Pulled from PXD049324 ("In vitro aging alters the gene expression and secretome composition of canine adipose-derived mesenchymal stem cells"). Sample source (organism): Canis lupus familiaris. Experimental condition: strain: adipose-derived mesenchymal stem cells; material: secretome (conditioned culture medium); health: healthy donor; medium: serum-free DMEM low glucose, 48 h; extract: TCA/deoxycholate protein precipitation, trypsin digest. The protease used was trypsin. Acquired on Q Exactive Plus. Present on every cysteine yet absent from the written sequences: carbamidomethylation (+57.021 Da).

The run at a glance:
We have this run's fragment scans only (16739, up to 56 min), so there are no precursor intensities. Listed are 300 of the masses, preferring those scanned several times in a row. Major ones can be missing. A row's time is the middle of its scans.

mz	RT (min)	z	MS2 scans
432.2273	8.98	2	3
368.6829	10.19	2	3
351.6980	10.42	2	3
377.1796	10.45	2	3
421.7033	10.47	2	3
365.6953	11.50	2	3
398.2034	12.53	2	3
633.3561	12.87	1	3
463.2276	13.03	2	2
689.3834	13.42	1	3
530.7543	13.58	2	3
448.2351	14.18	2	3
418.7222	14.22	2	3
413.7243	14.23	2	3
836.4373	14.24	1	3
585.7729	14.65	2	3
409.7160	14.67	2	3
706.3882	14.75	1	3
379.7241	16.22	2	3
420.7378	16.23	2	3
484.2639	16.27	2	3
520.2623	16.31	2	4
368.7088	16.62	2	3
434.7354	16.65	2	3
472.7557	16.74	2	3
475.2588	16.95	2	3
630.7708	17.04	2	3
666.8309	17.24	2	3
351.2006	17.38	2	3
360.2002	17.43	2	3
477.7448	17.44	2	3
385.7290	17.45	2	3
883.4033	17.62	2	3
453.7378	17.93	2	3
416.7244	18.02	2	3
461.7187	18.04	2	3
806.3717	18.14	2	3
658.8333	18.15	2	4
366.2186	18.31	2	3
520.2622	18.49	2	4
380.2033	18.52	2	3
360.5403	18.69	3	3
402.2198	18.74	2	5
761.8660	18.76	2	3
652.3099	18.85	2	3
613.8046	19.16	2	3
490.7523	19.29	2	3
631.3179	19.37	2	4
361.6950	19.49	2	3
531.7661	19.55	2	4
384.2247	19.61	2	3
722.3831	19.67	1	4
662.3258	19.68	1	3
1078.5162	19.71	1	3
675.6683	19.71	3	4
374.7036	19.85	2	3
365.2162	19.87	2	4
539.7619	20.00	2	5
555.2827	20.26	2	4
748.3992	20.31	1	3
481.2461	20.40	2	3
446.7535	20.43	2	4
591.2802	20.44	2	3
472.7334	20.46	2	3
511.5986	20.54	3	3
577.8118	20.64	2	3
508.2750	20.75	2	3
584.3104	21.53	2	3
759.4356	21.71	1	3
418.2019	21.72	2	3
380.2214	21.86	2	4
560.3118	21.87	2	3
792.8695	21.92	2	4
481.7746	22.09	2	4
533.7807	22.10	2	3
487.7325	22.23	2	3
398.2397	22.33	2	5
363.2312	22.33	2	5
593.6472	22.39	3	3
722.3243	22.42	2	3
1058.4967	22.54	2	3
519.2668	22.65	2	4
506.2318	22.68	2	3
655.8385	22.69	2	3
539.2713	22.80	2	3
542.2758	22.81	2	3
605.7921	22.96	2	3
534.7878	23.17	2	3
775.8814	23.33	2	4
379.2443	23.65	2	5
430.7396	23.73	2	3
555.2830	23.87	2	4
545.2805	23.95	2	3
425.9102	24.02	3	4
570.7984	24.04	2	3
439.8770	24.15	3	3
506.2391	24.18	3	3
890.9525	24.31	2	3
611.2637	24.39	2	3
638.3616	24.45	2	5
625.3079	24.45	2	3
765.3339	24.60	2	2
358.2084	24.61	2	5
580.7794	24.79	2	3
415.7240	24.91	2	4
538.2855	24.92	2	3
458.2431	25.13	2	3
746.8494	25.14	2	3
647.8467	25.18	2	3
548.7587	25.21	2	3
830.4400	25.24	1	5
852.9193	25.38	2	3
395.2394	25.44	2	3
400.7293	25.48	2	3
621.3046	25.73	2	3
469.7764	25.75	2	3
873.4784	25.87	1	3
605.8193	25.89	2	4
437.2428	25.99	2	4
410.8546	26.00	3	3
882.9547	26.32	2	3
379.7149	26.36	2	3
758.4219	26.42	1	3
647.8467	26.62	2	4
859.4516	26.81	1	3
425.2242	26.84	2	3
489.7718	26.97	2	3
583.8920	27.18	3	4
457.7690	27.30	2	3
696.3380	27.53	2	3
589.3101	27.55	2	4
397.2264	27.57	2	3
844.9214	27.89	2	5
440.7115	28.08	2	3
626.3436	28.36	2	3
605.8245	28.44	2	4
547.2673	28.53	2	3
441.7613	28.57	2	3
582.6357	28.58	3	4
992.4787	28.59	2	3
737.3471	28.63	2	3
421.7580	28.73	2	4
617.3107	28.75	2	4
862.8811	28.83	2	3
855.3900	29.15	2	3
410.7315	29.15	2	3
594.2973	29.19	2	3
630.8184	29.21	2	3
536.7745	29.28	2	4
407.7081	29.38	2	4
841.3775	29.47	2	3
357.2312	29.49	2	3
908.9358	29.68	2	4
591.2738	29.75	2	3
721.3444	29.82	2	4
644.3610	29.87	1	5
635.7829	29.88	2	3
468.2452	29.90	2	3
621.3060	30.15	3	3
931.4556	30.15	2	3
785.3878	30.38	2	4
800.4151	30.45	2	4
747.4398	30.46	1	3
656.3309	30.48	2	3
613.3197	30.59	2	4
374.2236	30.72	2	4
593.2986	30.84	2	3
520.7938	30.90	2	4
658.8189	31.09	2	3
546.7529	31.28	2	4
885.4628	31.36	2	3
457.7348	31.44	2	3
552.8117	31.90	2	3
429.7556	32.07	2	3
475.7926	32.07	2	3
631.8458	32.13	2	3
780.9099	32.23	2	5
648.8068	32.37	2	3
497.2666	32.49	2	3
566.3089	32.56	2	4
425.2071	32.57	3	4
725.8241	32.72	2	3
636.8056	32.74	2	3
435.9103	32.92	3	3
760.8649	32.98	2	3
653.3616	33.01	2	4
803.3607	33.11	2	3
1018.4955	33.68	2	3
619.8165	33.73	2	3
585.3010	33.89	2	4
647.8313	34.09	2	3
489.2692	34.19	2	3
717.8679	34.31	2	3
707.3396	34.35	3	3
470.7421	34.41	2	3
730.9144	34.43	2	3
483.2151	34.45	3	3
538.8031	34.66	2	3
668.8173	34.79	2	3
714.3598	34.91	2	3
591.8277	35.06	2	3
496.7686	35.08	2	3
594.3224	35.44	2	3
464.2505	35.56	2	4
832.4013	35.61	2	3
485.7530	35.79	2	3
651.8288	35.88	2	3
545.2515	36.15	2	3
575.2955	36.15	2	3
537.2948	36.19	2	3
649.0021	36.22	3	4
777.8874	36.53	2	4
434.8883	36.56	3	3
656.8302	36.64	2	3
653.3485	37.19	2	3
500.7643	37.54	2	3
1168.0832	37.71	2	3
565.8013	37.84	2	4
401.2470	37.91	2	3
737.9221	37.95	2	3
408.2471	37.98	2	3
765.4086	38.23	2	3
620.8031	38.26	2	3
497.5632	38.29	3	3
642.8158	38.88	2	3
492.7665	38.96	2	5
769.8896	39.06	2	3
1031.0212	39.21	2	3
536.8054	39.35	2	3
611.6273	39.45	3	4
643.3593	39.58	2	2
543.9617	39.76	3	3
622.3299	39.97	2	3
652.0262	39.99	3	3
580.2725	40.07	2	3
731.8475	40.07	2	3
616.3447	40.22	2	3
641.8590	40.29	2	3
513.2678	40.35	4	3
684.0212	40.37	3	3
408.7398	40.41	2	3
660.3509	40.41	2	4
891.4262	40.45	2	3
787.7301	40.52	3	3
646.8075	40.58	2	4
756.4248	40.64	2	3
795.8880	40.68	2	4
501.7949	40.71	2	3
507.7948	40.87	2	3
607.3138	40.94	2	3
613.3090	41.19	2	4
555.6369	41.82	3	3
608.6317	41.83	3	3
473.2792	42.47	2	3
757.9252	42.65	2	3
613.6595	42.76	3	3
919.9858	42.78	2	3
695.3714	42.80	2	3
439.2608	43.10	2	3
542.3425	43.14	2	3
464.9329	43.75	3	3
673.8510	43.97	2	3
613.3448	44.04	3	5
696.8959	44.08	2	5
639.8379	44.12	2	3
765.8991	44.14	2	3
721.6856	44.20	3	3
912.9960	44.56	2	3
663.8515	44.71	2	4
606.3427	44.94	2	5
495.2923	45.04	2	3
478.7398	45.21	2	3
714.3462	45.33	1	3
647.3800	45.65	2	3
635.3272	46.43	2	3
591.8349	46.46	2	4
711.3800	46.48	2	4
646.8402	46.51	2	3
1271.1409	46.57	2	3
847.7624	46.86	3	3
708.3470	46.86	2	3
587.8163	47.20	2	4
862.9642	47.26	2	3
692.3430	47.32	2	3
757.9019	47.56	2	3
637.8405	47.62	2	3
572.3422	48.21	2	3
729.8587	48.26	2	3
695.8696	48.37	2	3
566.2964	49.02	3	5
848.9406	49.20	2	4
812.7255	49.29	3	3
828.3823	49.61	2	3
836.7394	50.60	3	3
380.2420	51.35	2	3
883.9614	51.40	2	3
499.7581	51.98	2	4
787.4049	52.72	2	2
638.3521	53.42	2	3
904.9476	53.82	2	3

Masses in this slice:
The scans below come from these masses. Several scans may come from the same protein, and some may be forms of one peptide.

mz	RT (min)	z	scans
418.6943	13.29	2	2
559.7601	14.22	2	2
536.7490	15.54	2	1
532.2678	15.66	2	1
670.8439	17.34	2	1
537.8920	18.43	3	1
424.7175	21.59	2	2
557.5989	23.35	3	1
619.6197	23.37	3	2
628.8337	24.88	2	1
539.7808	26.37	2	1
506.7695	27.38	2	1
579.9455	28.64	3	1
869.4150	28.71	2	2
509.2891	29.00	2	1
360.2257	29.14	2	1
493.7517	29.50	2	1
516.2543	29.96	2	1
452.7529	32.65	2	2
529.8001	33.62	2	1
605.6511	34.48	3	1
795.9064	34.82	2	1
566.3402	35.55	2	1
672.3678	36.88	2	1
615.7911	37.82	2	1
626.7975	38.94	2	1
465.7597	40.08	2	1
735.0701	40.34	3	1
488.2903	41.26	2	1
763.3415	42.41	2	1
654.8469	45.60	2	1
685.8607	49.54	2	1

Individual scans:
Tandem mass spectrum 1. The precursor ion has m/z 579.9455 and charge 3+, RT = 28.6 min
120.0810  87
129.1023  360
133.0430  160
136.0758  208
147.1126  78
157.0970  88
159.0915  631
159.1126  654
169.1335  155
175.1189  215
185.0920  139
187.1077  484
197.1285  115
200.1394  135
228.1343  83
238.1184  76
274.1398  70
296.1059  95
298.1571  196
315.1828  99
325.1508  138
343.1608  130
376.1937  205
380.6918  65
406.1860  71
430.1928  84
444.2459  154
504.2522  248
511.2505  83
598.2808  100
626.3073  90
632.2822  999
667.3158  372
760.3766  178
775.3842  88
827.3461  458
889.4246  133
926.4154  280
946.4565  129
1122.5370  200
Assigned peaks:
175.12,y1
376.19,y3
504.25,y4
667.32,y5
827.35,y6
926.42,y7
1122.54,y9
187.11,b2
274.14,b3
511.25,b6-H2O
598.28,b7-H2O
159.11,a2
157.10,int SP-CO
169.13,int PV-CO
185.09,int SP
197.13,int PV
343.16,int SPSA
133.04,immonium C(cam)
136.08,immonium Y
Suggested sequence: SVSPSASPVVCYQSNR
Certainty: 0.99
From: Follistatin-related protein 1 (FSTL1, A0A8C0RGH3)

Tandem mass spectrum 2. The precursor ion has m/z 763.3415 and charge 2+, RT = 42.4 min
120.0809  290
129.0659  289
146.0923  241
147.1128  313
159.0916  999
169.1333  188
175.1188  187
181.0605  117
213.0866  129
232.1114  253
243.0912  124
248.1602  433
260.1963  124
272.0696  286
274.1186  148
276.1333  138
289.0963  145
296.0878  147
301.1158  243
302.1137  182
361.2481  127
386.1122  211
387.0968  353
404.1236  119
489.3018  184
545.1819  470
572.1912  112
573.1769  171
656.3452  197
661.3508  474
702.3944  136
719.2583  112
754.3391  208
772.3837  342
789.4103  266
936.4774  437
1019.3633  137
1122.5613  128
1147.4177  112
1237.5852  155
Assigned peaks:
147.11,y1
248.16,y2
361.25,y3
489.30,y4
661.35,y6
789.41,y7
936.48,y8
1122.56,y9
1237.59,y10
289.10,b2
404.12,b3
772.38,y7-NH3
272.07,b2-NH3
386.11,b3-H2O
387.10,b3-NH3
572.19,b4-H2O
573.18,b4-NH3
719.26,b5-H2O
1019.36,b8-H2O
1147.42,b9-H2O
754.34,precursor-H2O²⁺
274.12,int DW-CO
276.13,int FQ
301.12,int QGD
302.11,int DW
120.08,immonium F
159.09,immonium W
Suggested sequence: QCDWFQGDQLTK
Certainty: 0.99
From: Collagen alpha-3(VI) chain (COL6A3, A0A8I3Q026)

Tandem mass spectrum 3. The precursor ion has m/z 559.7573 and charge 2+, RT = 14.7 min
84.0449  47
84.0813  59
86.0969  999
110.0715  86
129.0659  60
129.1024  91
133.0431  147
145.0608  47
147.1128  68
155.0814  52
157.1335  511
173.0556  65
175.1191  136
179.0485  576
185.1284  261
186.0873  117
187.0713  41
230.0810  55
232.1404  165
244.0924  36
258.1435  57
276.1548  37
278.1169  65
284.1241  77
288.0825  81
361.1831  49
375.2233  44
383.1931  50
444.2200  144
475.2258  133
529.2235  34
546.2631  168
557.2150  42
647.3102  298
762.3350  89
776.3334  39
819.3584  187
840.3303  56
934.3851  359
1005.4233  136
Assigned peaks:
175.12,y1
232.14,y2
361.18,y3
475.23,y4
546.26,y5
647.31,y6
762.34,y7
819.36,y8
934.39,y9
1005.42,y10
185.13,b2
157.13,a2
145.06,int N(deam)G-CO
173.06,int N(deam)G
186.09,int AN
187.07,int AN(deam)
244.09,int NE
288.08,int N(deam)GD
84.04,immonium E-H2O
86.10,immonium L/I
Suggested sequence: LAN(deam)GDTANEGR
Certainty: 0.99
From: Galectin-3-binding protein (CANT1, A0A8I3NHK6)

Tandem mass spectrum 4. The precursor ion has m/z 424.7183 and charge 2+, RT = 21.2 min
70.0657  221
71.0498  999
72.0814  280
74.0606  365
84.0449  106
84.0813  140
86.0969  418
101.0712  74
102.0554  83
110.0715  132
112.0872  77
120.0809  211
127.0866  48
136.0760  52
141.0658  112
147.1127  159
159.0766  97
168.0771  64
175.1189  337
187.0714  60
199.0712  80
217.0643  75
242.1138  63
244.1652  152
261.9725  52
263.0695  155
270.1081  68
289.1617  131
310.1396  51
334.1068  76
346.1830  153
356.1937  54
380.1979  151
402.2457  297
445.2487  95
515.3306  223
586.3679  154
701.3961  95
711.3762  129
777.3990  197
Assigned peaks:
175.12,y1
289.16,y2
402.25,y3
515.33,y4
586.37,y5
701.40,y6
263.07,b2
334.11,b3
199.07,b2-CH4SO
270.11,b3-CH4SO
86.10,immonium L/I
112.09,immonium R-NH3
Suggested sequence: M(ox)DAILNR
Certainty: 0.99
From: Collagen alpha-3(VI) chain (COL6A3, A0A8I3Q026)

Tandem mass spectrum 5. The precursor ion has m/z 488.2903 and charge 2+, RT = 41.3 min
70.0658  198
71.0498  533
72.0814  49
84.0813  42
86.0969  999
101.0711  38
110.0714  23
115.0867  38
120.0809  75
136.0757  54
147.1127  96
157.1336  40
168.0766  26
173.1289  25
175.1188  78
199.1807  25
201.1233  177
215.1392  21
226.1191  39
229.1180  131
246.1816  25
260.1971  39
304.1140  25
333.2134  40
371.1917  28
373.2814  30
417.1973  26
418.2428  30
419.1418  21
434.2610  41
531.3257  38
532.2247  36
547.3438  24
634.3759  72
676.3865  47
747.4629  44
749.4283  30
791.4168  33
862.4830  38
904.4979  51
Assigned peaks:
147.11,y1
246.18,y2
333.21,y3
434.26,y4
547.34,y5
634.38,y6
747.46,y7
862.48,y8
229.12,b2
201.12,a2
215.14,int LT
72.08,immonium V
84.08,immonium K-NH3
86.10,immonium L/I
Suggested sequence: LDISLTSVK
Certainty: 0.99
From: Galectin-3-binding protein (CANT1, A0A8I3NHK6)

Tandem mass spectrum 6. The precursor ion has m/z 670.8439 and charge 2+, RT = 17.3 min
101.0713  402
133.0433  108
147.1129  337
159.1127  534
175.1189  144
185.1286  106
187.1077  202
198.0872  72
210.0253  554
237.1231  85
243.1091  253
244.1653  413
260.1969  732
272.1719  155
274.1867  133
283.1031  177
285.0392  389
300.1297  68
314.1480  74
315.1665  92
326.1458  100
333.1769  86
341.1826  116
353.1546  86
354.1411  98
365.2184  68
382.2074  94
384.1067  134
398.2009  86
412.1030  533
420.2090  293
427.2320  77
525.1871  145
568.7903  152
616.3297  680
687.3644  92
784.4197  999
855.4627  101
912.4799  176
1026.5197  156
Assigned peaks:
147.11,y1
333.18,y3
420.21,y4
616.33,y6
687.36,y7
784.42,y8
855.46,y9
912.48,y10
1026.52,y11
187.11,b2
315.17,b3
568.79,y12-H2O²⁺
159.11,a2
243.11,int QN
300.13,int QNG
341.18,int PVSG
365.22,int PAPV
101.07,immonium Q
Suggested sequence: SVQNGAPAPVSGEK
Certainty: 0.99
From: Collagen alpha-3(VI) chain (COL6A3, A0A8I3Q026)

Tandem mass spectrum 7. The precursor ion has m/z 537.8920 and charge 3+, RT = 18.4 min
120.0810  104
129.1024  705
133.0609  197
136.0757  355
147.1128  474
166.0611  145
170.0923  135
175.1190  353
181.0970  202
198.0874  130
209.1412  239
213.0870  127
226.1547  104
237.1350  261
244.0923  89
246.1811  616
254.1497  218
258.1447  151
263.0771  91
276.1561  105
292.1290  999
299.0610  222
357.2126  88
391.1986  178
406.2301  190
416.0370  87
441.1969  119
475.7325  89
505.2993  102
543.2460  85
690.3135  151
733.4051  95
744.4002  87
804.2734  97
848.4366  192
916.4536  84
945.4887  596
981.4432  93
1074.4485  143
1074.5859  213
Assigned peaks:
175.12,y1
543.25,y4
690.31,y5
981.44,y8
244.09,b2
120.08,immonium F
Suggested sequence: DQEEEGPHFCAHR
Certainty: 0.90
From: Galectin-3-binding protein (CANT1, A0A8I3NHK6)

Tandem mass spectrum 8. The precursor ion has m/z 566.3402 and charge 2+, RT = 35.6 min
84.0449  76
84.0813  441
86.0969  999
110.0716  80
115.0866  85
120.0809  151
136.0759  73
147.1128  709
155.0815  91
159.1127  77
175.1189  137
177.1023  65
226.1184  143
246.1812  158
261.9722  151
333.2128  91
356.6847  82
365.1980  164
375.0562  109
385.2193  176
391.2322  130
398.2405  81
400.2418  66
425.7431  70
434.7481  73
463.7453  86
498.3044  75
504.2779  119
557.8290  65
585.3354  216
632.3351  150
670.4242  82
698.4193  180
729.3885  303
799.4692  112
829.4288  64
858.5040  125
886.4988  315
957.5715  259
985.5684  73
Compared with scan 5, this peptide measures about 156.10 Da heavier. Recurring here: scan 5's y1, y2 and y3. Shifted by that mass: that scan's b2 to 385.22 (b3 here).
Assigned peaks:
147.11,y1
246.18,y2
333.21,y3
385.22,b3
498.30,b4
585.34,b5
698.42,b6
799.47,b7
400.24,b7²⁺
886.50,b8
985.57,b9
391.23,b7-H2O²⁺
434.75,b8-H2O²⁺
670.42,a6
858.50,a8
957.57,a9
557.83,precursor-NH3²⁺
84.08,immonium K-NH3
86.10,immonium L/I
Suggested sequence: RLDISLTSVK
Certainty: 0.99
From: Galectin-3-binding protein (CANT1, A0A8I3NHK6)

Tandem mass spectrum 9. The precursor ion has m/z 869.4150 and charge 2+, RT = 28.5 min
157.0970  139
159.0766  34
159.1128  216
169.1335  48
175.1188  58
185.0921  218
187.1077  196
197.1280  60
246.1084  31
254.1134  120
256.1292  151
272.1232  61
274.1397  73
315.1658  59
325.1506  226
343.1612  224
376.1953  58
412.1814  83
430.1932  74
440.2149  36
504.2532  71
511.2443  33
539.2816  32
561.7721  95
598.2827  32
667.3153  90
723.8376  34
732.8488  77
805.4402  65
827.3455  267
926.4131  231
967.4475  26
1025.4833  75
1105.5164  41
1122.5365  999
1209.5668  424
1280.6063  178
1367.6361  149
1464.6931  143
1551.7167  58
The same neutral mass as scan 1, at another charge and at about the same time. Recurring here: scan 1's b3, y1, y3, y4, y5, y6, y7 and y9.
Assigned peaks:
175.12,y1
376.20,y3
504.25,y4
667.32,y5
827.35,y6
926.41,y7
1025.48,y8
1122.54,y9
561.77,y9²⁺
1209.57,y10
1280.61,y11
1367.64,y12
1464.69,y13
732.85,y13²⁺
1551.72,y14
187.11,b2
274.14,b3
1105.52,y9-NH3
723.84,y13-H2O²⁺
256.13,b3-H2O
440.21,b5-H2O
598.28,b7-H2O
159.11,a2
157.10,int SP-CO
159.08,int SA
169.13,int PV-CO
185.09,int SP
197.13,int PV
246.11,int SAS
254.11,int SPS-H2O
272.12,int SPS
343.16,int SPSA
539.28,int PSASPV
Suggested sequence: SVSPSASPVVCYQSNR
Certainty: 0.99
From: Follistatin-related protein 1 (FSTL1, A0A8C0RGH3)

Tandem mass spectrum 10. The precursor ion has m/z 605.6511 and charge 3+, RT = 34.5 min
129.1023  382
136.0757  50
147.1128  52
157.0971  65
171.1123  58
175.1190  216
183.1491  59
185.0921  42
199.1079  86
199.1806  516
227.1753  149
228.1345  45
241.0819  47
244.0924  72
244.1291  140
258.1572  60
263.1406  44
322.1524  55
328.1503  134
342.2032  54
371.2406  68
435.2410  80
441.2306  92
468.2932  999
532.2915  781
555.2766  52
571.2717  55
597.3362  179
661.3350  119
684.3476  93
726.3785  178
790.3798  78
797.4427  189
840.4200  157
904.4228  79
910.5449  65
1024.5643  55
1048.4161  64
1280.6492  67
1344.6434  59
Assigned peaks:
175.12,y1
322.15,y2
435.24,y3
532.29,y4
661.34,y5
790.38,y6
904.42,y7
1344.64,y11
227.18,b2
342.20,b3
797.44,b7
1024.56,b9
258.16,y2-CH4SO
371.24,y3-CH4SO
468.29,y4-CH4SO
597.34,y5-CH4SO
726.38,y6-CH4SO
840.42,y7-CH4SO
1280.65,y11-CH4SO
199.18,a2
171.11,int PT-CO
199.11,int PT
228.13,int LN
244.09,int NE
244.13,int DK
328.15,int PTE
555.28,int PTELN
Suggested sequence: LLDKPTELNEEPLM(ox)R at M+1
Certainty: 0.98
From: Collagen alpha-3(VI) chain (COL6A3, A0A8I3Q026)

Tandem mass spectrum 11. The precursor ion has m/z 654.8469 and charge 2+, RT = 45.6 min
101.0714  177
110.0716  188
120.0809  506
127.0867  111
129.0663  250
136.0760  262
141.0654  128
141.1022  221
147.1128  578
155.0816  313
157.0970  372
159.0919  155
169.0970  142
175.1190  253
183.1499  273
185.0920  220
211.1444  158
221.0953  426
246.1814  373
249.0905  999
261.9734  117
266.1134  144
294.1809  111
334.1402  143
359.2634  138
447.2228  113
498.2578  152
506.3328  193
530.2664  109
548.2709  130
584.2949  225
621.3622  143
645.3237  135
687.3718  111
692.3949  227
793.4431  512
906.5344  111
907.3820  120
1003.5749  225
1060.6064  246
Assigned peaks:
147.11,y1
246.18,y2
359.26,y3
506.33,y4
621.36,y5
692.39,y6
793.44,y7
906.53,y8
1003.57,y9
1060.61,y10
249.09,b2
185.09,b2-CH4SO
221.10,a2
127.09,int GP-CO
155.08,int GP
183.15,int PL-CO
211.14,int PL
334.14,int ADF
447.22,int ADFI
498.26,int PLTAD
645.32,int PLTADF
120.08,immonium F
Suggested sequence: M(ox)TGPLTADFIVK
Certainty: 0.99
From: ADAMTS like 1 (ADAMTSL1, A0A8I3NM21)

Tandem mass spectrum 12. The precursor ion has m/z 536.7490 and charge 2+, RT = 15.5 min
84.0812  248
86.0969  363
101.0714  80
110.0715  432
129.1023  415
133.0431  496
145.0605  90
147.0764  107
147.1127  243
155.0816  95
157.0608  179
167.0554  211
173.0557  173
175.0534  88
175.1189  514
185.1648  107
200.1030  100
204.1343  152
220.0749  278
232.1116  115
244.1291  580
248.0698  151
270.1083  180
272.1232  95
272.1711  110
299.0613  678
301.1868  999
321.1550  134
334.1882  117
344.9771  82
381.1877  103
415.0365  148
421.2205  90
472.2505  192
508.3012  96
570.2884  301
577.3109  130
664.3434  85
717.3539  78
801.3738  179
Assigned peaks:
147.11,y1
204.13,y2
301.19,y3
570.29,y6
801.37,y9
173.06,b2
272.12,b3
129.10,y1-H2O
145.06,a2
244.13,a3
270.11,int PGD
84.08,immonium K-NH3
Suggested sequence: DGVSGSPGDPGK
Certainty: 0.99
From: Collagen alpha-3(VI) chain (COL6A3, A0A8I3Q026)

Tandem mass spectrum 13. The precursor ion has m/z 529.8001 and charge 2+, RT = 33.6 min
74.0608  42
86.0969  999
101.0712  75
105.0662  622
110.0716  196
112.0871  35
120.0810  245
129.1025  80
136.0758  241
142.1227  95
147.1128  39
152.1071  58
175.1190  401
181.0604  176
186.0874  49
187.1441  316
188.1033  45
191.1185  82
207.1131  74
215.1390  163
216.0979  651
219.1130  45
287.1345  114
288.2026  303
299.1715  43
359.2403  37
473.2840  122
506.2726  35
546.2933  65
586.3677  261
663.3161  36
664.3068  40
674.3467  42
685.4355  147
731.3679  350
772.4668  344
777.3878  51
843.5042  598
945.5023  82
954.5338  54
Assigned peaks:
175.12,y1
288.20,y2
359.24,y3
473.28,y4
586.37,y5
685.44,y6
772.47,y7
843.50,y8
216.10,b2
287.13,b3
954.53,y9-NH3
188.10,a2
186.09,int NA
299.17,int INA
86.10,immonium L/I
101.07,immonium Q
112.09,immonium R-NH3
Suggested sequence: SQASVINALR
Certainty: 0.99
From: Collagen alpha-3(VI) chain (COL6A3, A0A8I3Q026)

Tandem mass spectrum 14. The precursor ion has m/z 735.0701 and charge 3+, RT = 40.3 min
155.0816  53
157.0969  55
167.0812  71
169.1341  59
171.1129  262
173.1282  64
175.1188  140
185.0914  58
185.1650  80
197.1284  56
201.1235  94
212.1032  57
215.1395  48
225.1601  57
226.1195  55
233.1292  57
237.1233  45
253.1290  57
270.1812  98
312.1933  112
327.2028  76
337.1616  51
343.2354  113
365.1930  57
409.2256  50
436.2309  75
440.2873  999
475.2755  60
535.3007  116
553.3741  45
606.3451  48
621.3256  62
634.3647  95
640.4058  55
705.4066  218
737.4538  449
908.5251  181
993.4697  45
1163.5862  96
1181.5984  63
Assigned peaks:
343.24,y3
440.29,y4
553.37,y5
640.41,y6
737.45,y7
908.53,y9
171.11,b2
270.18,b3
634.36,b6
705.41,b7
1181.60,b11
312.19,y6-NH3²⁺
1163.59,b11-H2O
157.10,int PS-CO
167.08,int PS-H2O
169.13,int PV-CO
173.13,int SL-CO
185.09,int PS
197.13,int PV
201.12,int SL
212.10,int NP
327.20,int VVQ
337.16,int QHA
365.19,int VQH
436.23,int VQHA
Suggested sequence: VAVVQHAPYESLGNPSLPPVK at M+1
Certainty: 0.99
From: Collagen alpha-3(VI) chain (COL6A3, A0A8I3Q026)

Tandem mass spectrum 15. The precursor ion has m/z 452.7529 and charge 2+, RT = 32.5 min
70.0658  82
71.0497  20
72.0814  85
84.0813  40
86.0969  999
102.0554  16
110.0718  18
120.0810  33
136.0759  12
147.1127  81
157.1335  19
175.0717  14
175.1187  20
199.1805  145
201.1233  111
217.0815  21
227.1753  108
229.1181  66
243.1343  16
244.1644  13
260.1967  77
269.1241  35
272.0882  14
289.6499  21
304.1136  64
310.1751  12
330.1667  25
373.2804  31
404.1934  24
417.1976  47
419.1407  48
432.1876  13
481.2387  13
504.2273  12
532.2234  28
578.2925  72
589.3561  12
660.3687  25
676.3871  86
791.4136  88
Assigned peaks:
147.11,y1
260.20,y2
373.28,y3
589.36,y5
676.39,y6
791.41,y7
229.12,b2
532.22,b5
201.12,a2
504.23,a5
175.07,int SS
199.18,int LL-CO
217.08,int SE
227.18,int LL
243.13,int EL
304.11,int SSE
330.17,int SEL
417.20,int SSEL
419.14,int DSSE
84.08,immonium K-NH3
86.10,immonium L/I
102.06,immonium E
Suggested sequence: LDSSELLK
Certainty: 0.99
From: Follistatin-related protein 1 (FSTL1, A0A8C0RGH3)

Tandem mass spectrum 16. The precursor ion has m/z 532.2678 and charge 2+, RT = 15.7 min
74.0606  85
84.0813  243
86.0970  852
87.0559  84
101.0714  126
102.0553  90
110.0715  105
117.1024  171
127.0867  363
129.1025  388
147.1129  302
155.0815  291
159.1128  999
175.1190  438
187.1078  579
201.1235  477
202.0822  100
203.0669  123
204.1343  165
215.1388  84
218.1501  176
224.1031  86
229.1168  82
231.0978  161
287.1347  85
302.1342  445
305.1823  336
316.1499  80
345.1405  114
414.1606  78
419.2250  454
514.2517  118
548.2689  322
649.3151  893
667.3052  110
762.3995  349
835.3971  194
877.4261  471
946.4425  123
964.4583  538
Assigned peaks:
147.11,y1
218.15,y2
305.18,y3
419.23,y4
548.27,y5
649.32,y6
762.40,y7
877.43,y8
964.46,y9
187.11,b2
302.13,b3
129.10,y1-H2O
201.12,y2-NH3
946.44,y9-H2O
159.11,a2
202.08,int NS
203.07,int SD
215.14,int IT
229.12,int DI
231.10,int TE
316.15,int SDI
345.14,int TEN
74.06,immonium T
84.08,immonium K-NH3
86.10,immonium L/I
87.06,immonium N
102.06,immonium E
Suggested sequence: VSDITENSAK
Certainty: 0.99
From: Collagen alpha-3(VI) chain (COL6A3, A0A8I3Q026)

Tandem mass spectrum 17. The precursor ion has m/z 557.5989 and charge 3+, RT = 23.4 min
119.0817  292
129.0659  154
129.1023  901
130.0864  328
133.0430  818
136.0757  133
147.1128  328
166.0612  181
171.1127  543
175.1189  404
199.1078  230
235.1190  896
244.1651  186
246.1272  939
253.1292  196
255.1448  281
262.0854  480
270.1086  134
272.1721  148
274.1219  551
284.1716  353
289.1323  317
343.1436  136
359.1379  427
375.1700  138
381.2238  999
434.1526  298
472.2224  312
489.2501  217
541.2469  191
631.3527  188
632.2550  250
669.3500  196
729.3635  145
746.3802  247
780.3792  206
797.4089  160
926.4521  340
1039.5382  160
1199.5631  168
Assigned peaks:
147.11,y1
284.17,y2
381.22,y3
669.35,y5
797.41,y6
926.45,y7
1039.54,y8
1199.56,y9
199.11,b2
359.14,b3
472.22,b4
632.26,b5
129.10,y1-H2O
130.09,y1-NH3
780.38,y6-NH3
171.11,a2
375.17,int TCL
434.15,int CLC
133.04,immonium C(cam)
Suggested sequence: PTCLCIEQCKPHK
Certainty: 0.99
From: Follistatin-related protein 1 (FSTL1, A0A8C0RGH3)

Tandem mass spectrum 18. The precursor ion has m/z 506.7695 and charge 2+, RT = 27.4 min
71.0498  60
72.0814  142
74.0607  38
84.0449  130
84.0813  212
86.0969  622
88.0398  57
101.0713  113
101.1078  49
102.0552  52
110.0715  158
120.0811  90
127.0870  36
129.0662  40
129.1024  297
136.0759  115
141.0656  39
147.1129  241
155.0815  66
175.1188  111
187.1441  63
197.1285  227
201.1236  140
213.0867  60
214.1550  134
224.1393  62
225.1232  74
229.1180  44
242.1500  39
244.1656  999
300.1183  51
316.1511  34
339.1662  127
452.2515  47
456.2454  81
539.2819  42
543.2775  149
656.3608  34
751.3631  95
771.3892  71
Assigned peaks:
147.11,y1
244.17,y2
456.25,y4
543.28,y5
656.36,y6
771.39,y7
242.15,b2
129.10,y1-H2O
224.14,b2-H2O
225.12,b2-NH3
339.17,b3-H2O
452.25,b4-H2O
539.28,b5-H2O
751.36,b7-H2O
101.07,a1
214.16,a2
201.12,int IS
213.09,int PD
229.12,int LD
300.12,int SPD
316.15,int DIS
84.04,immonium Q-NH3
84.08,immonium K-NH3
86.10,immonium L/I
88.04,immonium D
101.11,immonium K
Suggested sequence: QLDISPDPK
Certainty: 0.99
From: Collagen alpha-3(VI) chain (COL6A3, A0A8I3Q026)

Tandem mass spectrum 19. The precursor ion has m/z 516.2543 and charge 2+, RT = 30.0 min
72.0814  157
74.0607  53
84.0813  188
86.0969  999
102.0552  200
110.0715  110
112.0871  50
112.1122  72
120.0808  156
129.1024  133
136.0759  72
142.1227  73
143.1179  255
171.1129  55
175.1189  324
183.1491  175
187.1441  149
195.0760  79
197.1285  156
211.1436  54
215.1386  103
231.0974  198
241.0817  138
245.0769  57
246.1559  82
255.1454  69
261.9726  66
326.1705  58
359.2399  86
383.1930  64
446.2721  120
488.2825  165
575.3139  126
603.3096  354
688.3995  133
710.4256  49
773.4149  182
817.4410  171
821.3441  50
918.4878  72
Assigned peaks:
175.12,y1
246.16,y2
359.24,y3
488.28,y4
603.31,y5
773.41,y7
241.08,b2-H2O
102.06,a1
231.10,a2
143.12,int GI-CO
171.11,int GI
245.08,int DE
86.10,immonium L/I
112.09,immonium R-NH3
Suggested sequence: EEGIDELAR
Certainty: 0.99
From: Phosphoserine phosphatase (A0A8C0LWD3)
Another precursor seems to contribute: LTELEATVR, charge 2, m/z 516.29; its peaks: b2 215.14, y4 446.27, y5 575.31, y6 688.40, y7 817.44, y8 918.49

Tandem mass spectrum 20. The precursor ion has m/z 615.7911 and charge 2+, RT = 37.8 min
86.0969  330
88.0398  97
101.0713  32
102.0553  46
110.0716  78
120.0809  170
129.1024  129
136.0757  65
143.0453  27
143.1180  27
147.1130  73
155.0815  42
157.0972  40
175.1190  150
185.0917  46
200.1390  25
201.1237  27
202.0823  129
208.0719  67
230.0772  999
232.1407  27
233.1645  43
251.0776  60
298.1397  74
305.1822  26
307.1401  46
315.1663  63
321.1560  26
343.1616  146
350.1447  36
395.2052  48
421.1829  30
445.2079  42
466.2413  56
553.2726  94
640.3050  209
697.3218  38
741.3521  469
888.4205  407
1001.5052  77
Assigned peaks:
175.12,y1
395.21,y3
466.24,y4
553.27,y5
640.31,y6
741.35,y7
888.42,y8
1001.51,y9
230.08,b2
343.16,b3
321.16,y2-NH3
88.04,a1
202.08,a2
315.17,a3
86.10,immonium L/I
120.08,immonium F
136.08,immonium Y
Suggested sequence: DNLFTSSAGYR
Certainty: 0.99
From: Collagen alpha-3(VI) chain (COL6A3, A0A8I3Q026)

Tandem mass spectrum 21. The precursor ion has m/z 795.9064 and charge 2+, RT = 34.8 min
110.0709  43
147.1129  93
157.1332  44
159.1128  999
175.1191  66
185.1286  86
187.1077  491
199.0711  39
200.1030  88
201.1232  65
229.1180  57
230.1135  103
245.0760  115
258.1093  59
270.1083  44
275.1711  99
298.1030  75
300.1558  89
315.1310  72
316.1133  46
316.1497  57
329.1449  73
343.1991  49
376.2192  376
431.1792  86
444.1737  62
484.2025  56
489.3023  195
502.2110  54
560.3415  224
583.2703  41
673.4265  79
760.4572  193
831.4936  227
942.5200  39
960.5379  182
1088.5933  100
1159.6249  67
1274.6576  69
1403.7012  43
Assigned peaks:
147.11,y1
275.17,y2
376.22,y3
489.30,y4
560.34,y5
673.43,y6
760.46,y7
831.49,y8
960.54,y9
1088.59,y10
1159.62,y11
1274.66,y12
1403.70,y13
187.11,b2
316.15,b3
431.18,b4
502.21,b5
942.52,y9-H2O
484.20,b5-H2O
159.11,a2
157.13,int LA-CO
185.13,int LA
200.10,int AQ
201.12,int SL
229.12,int VE
230.11,int TQ
245.08,int ED
258.11,int QE
298.10,int EDA-H2O
315.13,int DAQ
316.11,int EDA
329.14,int AQE
343.20,int LTQ
444.17,int EDAQ
Suggested sequence: SVEDAQEASLALTQK at M+1
Certainty: 0.99
From: Collagen alpha-3(VI) chain (COL6A3, A0A8I3Q026)

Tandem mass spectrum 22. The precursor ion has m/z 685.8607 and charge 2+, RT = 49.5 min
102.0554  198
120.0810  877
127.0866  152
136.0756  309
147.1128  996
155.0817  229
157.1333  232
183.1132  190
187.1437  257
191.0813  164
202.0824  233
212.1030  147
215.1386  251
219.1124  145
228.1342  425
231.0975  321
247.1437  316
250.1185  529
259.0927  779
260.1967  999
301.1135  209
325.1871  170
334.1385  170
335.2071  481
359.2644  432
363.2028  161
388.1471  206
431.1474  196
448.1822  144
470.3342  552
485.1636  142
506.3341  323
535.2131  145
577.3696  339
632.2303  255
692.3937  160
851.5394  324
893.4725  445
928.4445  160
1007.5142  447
Assigned peaks:
928.44,y8
215.14,b2
187.14,a2
136.08,immonium Y
Suggested sequence: TLNLGYALDYAR at M+1
Certainty: 0.35
From: Collagen alpha-3(VI) chain (COL6A3, A0A8I3Q026), if the peptide is right

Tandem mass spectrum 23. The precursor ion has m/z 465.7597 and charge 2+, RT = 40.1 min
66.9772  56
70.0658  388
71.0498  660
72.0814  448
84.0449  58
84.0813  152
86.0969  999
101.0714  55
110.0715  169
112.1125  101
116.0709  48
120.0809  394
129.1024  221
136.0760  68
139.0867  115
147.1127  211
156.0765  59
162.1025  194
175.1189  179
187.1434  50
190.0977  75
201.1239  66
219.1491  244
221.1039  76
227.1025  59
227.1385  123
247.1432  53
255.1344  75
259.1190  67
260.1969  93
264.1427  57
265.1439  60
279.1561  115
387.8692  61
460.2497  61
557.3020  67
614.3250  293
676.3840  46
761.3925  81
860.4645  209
Assigned peaks:
147.11,y1
260.20,y2
676.38,y6
255.13,b2
129.10,y1-H2O
112.11,a1
227.14,a2
84.04,immonium E-H2O
84.08,immonium K-NH3
86.10,immonium L/I
Suggested sequence: (+26)-LDSSELLK
Certainty: 0.35
From: Follistatin-related protein 1 (FSTL1, A0A8C0RGH3), if the peptide is right

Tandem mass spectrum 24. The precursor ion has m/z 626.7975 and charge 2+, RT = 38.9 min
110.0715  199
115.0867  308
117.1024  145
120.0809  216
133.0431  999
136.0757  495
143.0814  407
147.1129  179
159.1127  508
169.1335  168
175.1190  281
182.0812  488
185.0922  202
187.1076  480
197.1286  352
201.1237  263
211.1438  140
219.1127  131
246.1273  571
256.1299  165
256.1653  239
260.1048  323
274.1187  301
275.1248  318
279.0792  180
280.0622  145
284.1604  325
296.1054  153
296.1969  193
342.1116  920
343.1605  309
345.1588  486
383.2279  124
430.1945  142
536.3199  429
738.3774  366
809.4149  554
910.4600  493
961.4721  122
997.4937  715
Compared with scan 1, the neutral mass is about 485.23 Da lighter. The peaks in common include that scan's b2. Shifted by that mass: scan 1's y5 to 182.08 (y1 here), y6 to 342.11 (y2 here).
Assigned peaks:
182.08,y1
342.11,y2
187.11,b2
256.13,b3-H2O
159.11,a2
284.16,int VSP
296.20,int PVV
343.16,int SPSA
383.23,int SPVV
133.04,immonium C(cam)
136.08,immonium Y
Suggested sequence: SVSPSASPVVCY
Certainty: 0.65
From: Follistatin-related protein 1 (FSTL1, A0A8C0RGH3), if the peptide is right

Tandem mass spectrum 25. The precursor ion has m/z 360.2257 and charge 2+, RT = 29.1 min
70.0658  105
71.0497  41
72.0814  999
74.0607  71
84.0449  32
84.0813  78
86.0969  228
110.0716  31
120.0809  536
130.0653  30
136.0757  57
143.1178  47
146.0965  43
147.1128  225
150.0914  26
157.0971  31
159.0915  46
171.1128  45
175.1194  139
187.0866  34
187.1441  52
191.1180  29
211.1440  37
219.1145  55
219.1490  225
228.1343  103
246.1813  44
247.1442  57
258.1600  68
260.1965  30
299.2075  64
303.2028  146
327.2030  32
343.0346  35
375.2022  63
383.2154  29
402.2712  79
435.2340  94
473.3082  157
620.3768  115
Assigned peaks:
147.11,y1
246.18,y2
303.20,y3
402.27,y4
473.31,y5
620.38,y6
247.14,b2
219.15,a2
143.12,int AV-CO
157.10,int VG
171.11,int AV
191.12,int FA-CO
219.11,int FA
228.13,int AVG
327.20,int AVGV
375.20,int FAVG
72.08,immonium V
84.08,immonium K-NH3
120.08,immonium F
Suggested sequence: VFAVGVK
Certainty: 0.99
From: Collagen alpha-3(VI) chain (COL6A3, A0A8I3Q026)

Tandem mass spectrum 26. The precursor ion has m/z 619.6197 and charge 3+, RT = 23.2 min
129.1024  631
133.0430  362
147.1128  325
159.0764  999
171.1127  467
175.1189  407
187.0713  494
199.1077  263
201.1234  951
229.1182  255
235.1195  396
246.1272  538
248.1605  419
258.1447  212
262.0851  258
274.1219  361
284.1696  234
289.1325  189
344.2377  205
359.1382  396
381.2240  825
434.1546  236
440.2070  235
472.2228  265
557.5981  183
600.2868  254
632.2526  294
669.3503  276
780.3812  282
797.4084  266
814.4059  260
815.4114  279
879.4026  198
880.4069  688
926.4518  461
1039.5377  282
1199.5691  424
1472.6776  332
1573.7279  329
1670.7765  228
Against scan 17, this peptide measures about 186.06 Da heavier. Recurring here: that scan's y1, y2, y3, y5, y6, y7, y8 and y9.
Assigned peaks:
147.11,y1
284.17,y2
381.22,y3
669.35,y5
797.41,y6
926.45,y7
1039.54,y8
1199.57,y9
600.29,y9²⁺
1472.68,y11
1573.73,y12
1670.78,y13
557.60,y13³⁺
187.07,b2
129.10,y1-H2O
780.38,y6-NH3
159.08,a2
171.11,int PT-CO
199.11,int PT
235.12,int PH
246.13,int CL-CO
262.09,int TC
274.12,int CL
289.13,int CK
359.14,int PTC
434.15,int CLC
472.22,int PTCL
632.25,int PTCLC
133.04,immonium C(cam)
Suggested sequence: GEPTCLCIEQCKPHK
Certainty: 0.99
From: Follistatin-related protein 1 (FSTL1, A0A8C0RGH3)

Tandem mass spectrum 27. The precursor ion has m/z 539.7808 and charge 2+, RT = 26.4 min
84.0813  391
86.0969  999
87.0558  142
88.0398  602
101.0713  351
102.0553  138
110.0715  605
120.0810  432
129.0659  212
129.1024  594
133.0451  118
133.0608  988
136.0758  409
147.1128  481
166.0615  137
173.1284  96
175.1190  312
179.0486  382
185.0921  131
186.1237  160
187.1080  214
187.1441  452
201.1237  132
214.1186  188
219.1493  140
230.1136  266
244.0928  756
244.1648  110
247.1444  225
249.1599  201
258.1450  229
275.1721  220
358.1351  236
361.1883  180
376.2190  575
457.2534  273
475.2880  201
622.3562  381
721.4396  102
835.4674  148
Assigned peaks:
147.11,y1
275.17,y2
376.22,y3
475.29,y4
622.36,y5
835.47,y7
244.09,b2
358.14,b3
129.10,y1-H2O
258.15,y2-NH3
88.04,a1
361.19,int NVF
84.08,immonium K-NH3
87.06,immonium N
101.07,immonium Q
120.08,immonium F
Suggested sequence: DQNVFVTQK
Certainty: 0.99
From: Collagen alpha-3(VI) chain (COL6A3, A0A8I3Q026)

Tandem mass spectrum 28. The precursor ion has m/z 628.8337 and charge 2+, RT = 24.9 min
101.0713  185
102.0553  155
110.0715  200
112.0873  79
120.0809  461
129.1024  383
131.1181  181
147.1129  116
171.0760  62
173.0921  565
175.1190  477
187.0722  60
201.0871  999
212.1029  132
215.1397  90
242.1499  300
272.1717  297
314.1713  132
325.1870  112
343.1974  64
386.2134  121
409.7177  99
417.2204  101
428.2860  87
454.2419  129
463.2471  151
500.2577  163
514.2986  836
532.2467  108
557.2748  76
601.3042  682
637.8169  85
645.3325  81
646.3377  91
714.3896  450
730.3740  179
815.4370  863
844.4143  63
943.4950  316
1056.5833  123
Assigned peaks:
175.12,y1
272.17,y2
386.21,y3
500.26,y4
601.30,y5
714.39,y6
815.44,y7
943.50,y8
1056.58,y9
201.09,b2
314.17,b3
463.25,y8-H2O²⁺
173.09,a2
212.10,int NP
215.14,int TI
242.15,int LQ
325.19,int LQT-H2O
343.20,int LQT
101.07,immonium Q
102.06,immonium E
112.09,immonium R-NH3
Suggested sequence: AELQTITNNPR
Certainty: 0.99
From: Collagen alpha-3(VI) chain (COL6A3, A0A8I3Q026)

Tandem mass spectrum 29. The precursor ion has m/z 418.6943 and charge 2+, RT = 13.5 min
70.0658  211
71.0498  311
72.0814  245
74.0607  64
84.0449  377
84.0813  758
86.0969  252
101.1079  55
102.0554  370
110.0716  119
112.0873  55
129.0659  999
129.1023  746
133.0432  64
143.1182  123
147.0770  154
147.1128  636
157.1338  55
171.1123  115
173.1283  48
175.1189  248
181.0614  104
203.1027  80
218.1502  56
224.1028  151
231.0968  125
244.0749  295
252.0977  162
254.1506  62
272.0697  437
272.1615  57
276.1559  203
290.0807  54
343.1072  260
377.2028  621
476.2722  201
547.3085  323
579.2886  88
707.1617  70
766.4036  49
Assigned peaks:
147.11,y1
276.16,y2
377.20,y3
476.27,y4
547.31,y5
290.08,b2
129.10,y1-H2O
272.07,b2-H2O
343.11,b3-H2O
102.06,a1
254.15,int AVT-H2O
272.16,int AVT
72.08,immonium V
74.06,immonium T
84.04,immonium E-H2O
84.08,immonium K-NH3
101.11,immonium K
133.04,immonium C(cam)
Suggested sequence: ECAVTEK
Certainty: 0.99
From: Follistatin-related protein 1 (FSTL1, A0A8C0RGH3)

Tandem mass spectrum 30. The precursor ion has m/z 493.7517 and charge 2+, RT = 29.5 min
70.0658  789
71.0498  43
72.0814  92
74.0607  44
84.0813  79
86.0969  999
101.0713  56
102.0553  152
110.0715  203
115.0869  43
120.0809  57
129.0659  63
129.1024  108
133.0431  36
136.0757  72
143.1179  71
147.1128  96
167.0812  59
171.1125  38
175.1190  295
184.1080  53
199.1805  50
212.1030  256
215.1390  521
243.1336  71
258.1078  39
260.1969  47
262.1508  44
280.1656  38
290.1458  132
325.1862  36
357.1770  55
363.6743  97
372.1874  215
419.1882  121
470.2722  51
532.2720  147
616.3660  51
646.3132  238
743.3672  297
Assigned peaks:
175.12,y1
290.15,y2
419.19,y3
532.27,y4
646.31,y5
743.37,y6
372.19,y6²⁺
243.13,b2
363.67,y6-NH3²⁺
102.06,a1
215.14,a2
184.11,int PN-CO
212.10,int PN
325.19,int LPN
357.18,int NIE
70.07,immonium P
86.10,immonium L/I
Suggested sequence: ELPNIEDR at M+1
Certainty: 0.99
From: Collagen alpha-3(VI) chain (COL6A3, A0A8I3Q026)

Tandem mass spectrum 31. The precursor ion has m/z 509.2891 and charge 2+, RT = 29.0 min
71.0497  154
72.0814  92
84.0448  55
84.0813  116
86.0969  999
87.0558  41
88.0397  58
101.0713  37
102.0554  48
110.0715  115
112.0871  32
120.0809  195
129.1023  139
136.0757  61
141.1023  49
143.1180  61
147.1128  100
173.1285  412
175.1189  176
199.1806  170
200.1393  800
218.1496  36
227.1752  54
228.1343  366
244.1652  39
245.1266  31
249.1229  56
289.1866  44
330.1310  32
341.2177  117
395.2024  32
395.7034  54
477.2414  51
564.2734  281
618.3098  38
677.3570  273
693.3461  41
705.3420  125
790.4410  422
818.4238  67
Assigned peaks:
175.12,y1
477.24,y5
564.27,y6
677.36,y7
790.44,y8
228.13,b2
341.22,b3
245.13,y2-NH3
87.06,a1
200.14,a2
199.18,int IL-CO
227.18,int IL
86.10,immonium L/I
112.09,immonium R-NH3
Suggested sequence: NILISSAGSR
Certainty: 0.98
From: Collagen alpha-3(VI) chain (COL6A3, A0A8I3Q026)

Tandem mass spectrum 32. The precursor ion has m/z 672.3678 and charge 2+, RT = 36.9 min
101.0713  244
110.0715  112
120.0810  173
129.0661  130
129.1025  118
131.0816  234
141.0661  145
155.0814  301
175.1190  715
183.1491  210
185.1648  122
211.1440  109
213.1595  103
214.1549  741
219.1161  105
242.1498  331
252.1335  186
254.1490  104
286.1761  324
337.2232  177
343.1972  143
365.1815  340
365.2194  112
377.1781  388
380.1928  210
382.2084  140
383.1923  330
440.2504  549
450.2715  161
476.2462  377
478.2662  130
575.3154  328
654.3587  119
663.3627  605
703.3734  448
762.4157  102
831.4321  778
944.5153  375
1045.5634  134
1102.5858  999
Assigned peaks:
175.12,y1
377.18,y3
476.25,y4
575.32,y5
703.37,y6
831.43,y7
944.52,y8
1045.56,y9
1102.59,y10
242.15,b2
382.21,b4-H2O
383.19,b4-NH3
101.07,a1
214.15,a2
663.36,precursor-H2O²⁺
286.18,int VVS
343.20,int TIQ
Suggested sequence: QLGTIQQVVSDR
Certainty: 0.99
From: Collagen alpha-3(VI) chain (COL6A3, A0A8I3Q026)

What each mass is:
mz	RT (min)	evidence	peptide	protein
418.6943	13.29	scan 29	ECAVTEK	FSTL1
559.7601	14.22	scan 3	LAN(deam)GDTANEGR	CANT1
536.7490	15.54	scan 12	DGVSGSPGDPGK	COL6A3
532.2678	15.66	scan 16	VSDITENSAK	COL6A3
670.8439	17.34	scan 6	SVQNGAPAPVSGEK	COL6A3
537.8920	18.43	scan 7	DQEEEGPHFCAHR	CANT1
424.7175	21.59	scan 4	M(ox)DAILNR	COL6A3
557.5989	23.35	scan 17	PTCLCIEQCKPHK	FSTL1
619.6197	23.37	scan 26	GEPTCLCIEQCKPHK	FSTL1
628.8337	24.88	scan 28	AELQTITNNPR	COL6A3
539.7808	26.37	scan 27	DQNVFVTQK	COL6A3
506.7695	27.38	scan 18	QLDISPDPK	COL6A3
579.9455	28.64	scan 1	SVSPSASPVVCYQSNR	FSTL1
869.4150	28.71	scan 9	SVSPSASPVVCYQSNR	FSTL1
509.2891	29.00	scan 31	NILISSAGSR	COL6A3
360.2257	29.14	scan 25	VFAVGVK	COL6A3
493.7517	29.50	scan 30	ELPNIEDR at M+1	COL6A3
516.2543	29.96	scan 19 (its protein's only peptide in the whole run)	EEGIDELAR	Phosphoserine phosphatase (A0A8C0LWD3) (rests on one peptide)
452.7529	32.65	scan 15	LDSSELLK	FSTL1
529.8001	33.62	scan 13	SQASVINALR	COL6A3
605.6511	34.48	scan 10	LLDKPTELNEEPLM(ox)R at M+1	COL6A3
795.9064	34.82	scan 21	SVEDAQEASLALTQK at M+1	COL6A3
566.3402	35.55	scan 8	RLDISLTSVK	CANT1
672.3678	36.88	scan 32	QLGTIQQVVSDR	COL6A3
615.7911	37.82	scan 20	DNLFTSSAGYR	COL6A3
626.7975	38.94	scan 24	SVSPSASPVVCY (uncertain)	FSTL1, if the peptide is right
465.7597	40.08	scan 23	(+26)-LDSSELLK (only a guess)	FSTL1, if the peptide is right
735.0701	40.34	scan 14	VAVVQHAPYESLGNPSLPPVK at M+1	COL6A3
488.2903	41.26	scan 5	LDISLTSVK	CANT1
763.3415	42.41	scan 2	QCDWFQGDQLTK	COL6A3
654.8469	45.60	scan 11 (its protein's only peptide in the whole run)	M(ox)TGPLTADFIVK	ADAMTSL1 (rests on one peptide)
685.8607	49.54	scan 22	TLNLGYALDYAR at M+1 (only a guess)	COL6A3, if the peptide is right

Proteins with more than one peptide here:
- Scans 1, 9, 15, 17, 26 and 29: 5 peptides of Follistatin-related protein 1 (FSTL1, A0A8C0RGH3). These scans cover residues 280-301, 342-357 and 402-409 of its 547 residues. Scans 23 and 24 may belong here too.
- Scans 2, 4, 6, 10, 12, 13, 14, 16, 18, 20, 21, 25, 27, 28, 30, 31 and 32: 17 peptides of Collagen alpha-3(VI) chain (COL6A3, A0A8I3Q026). These scans cover residues 534-544, 1015-1028, 1118-1127, 1193-1204, 1495-1504, 1581-1591, 1601-1608, 1755-1769, 1773-1779, 1848-1856, 1862-1868, 2185-2196, 2648-2656, 2664-2684, 2797-2811, 2835-2846 and 2998-3007 of its 3177 residues. Scan 22 may belong here too.
- Scans 3, 5, 7 and 8: 4 peptides of Galectin-3-binding protein (CANT1, A0A8I3NHK6). These scans cover residues 317-327, 454-466 and 509-518 of its 717 residues.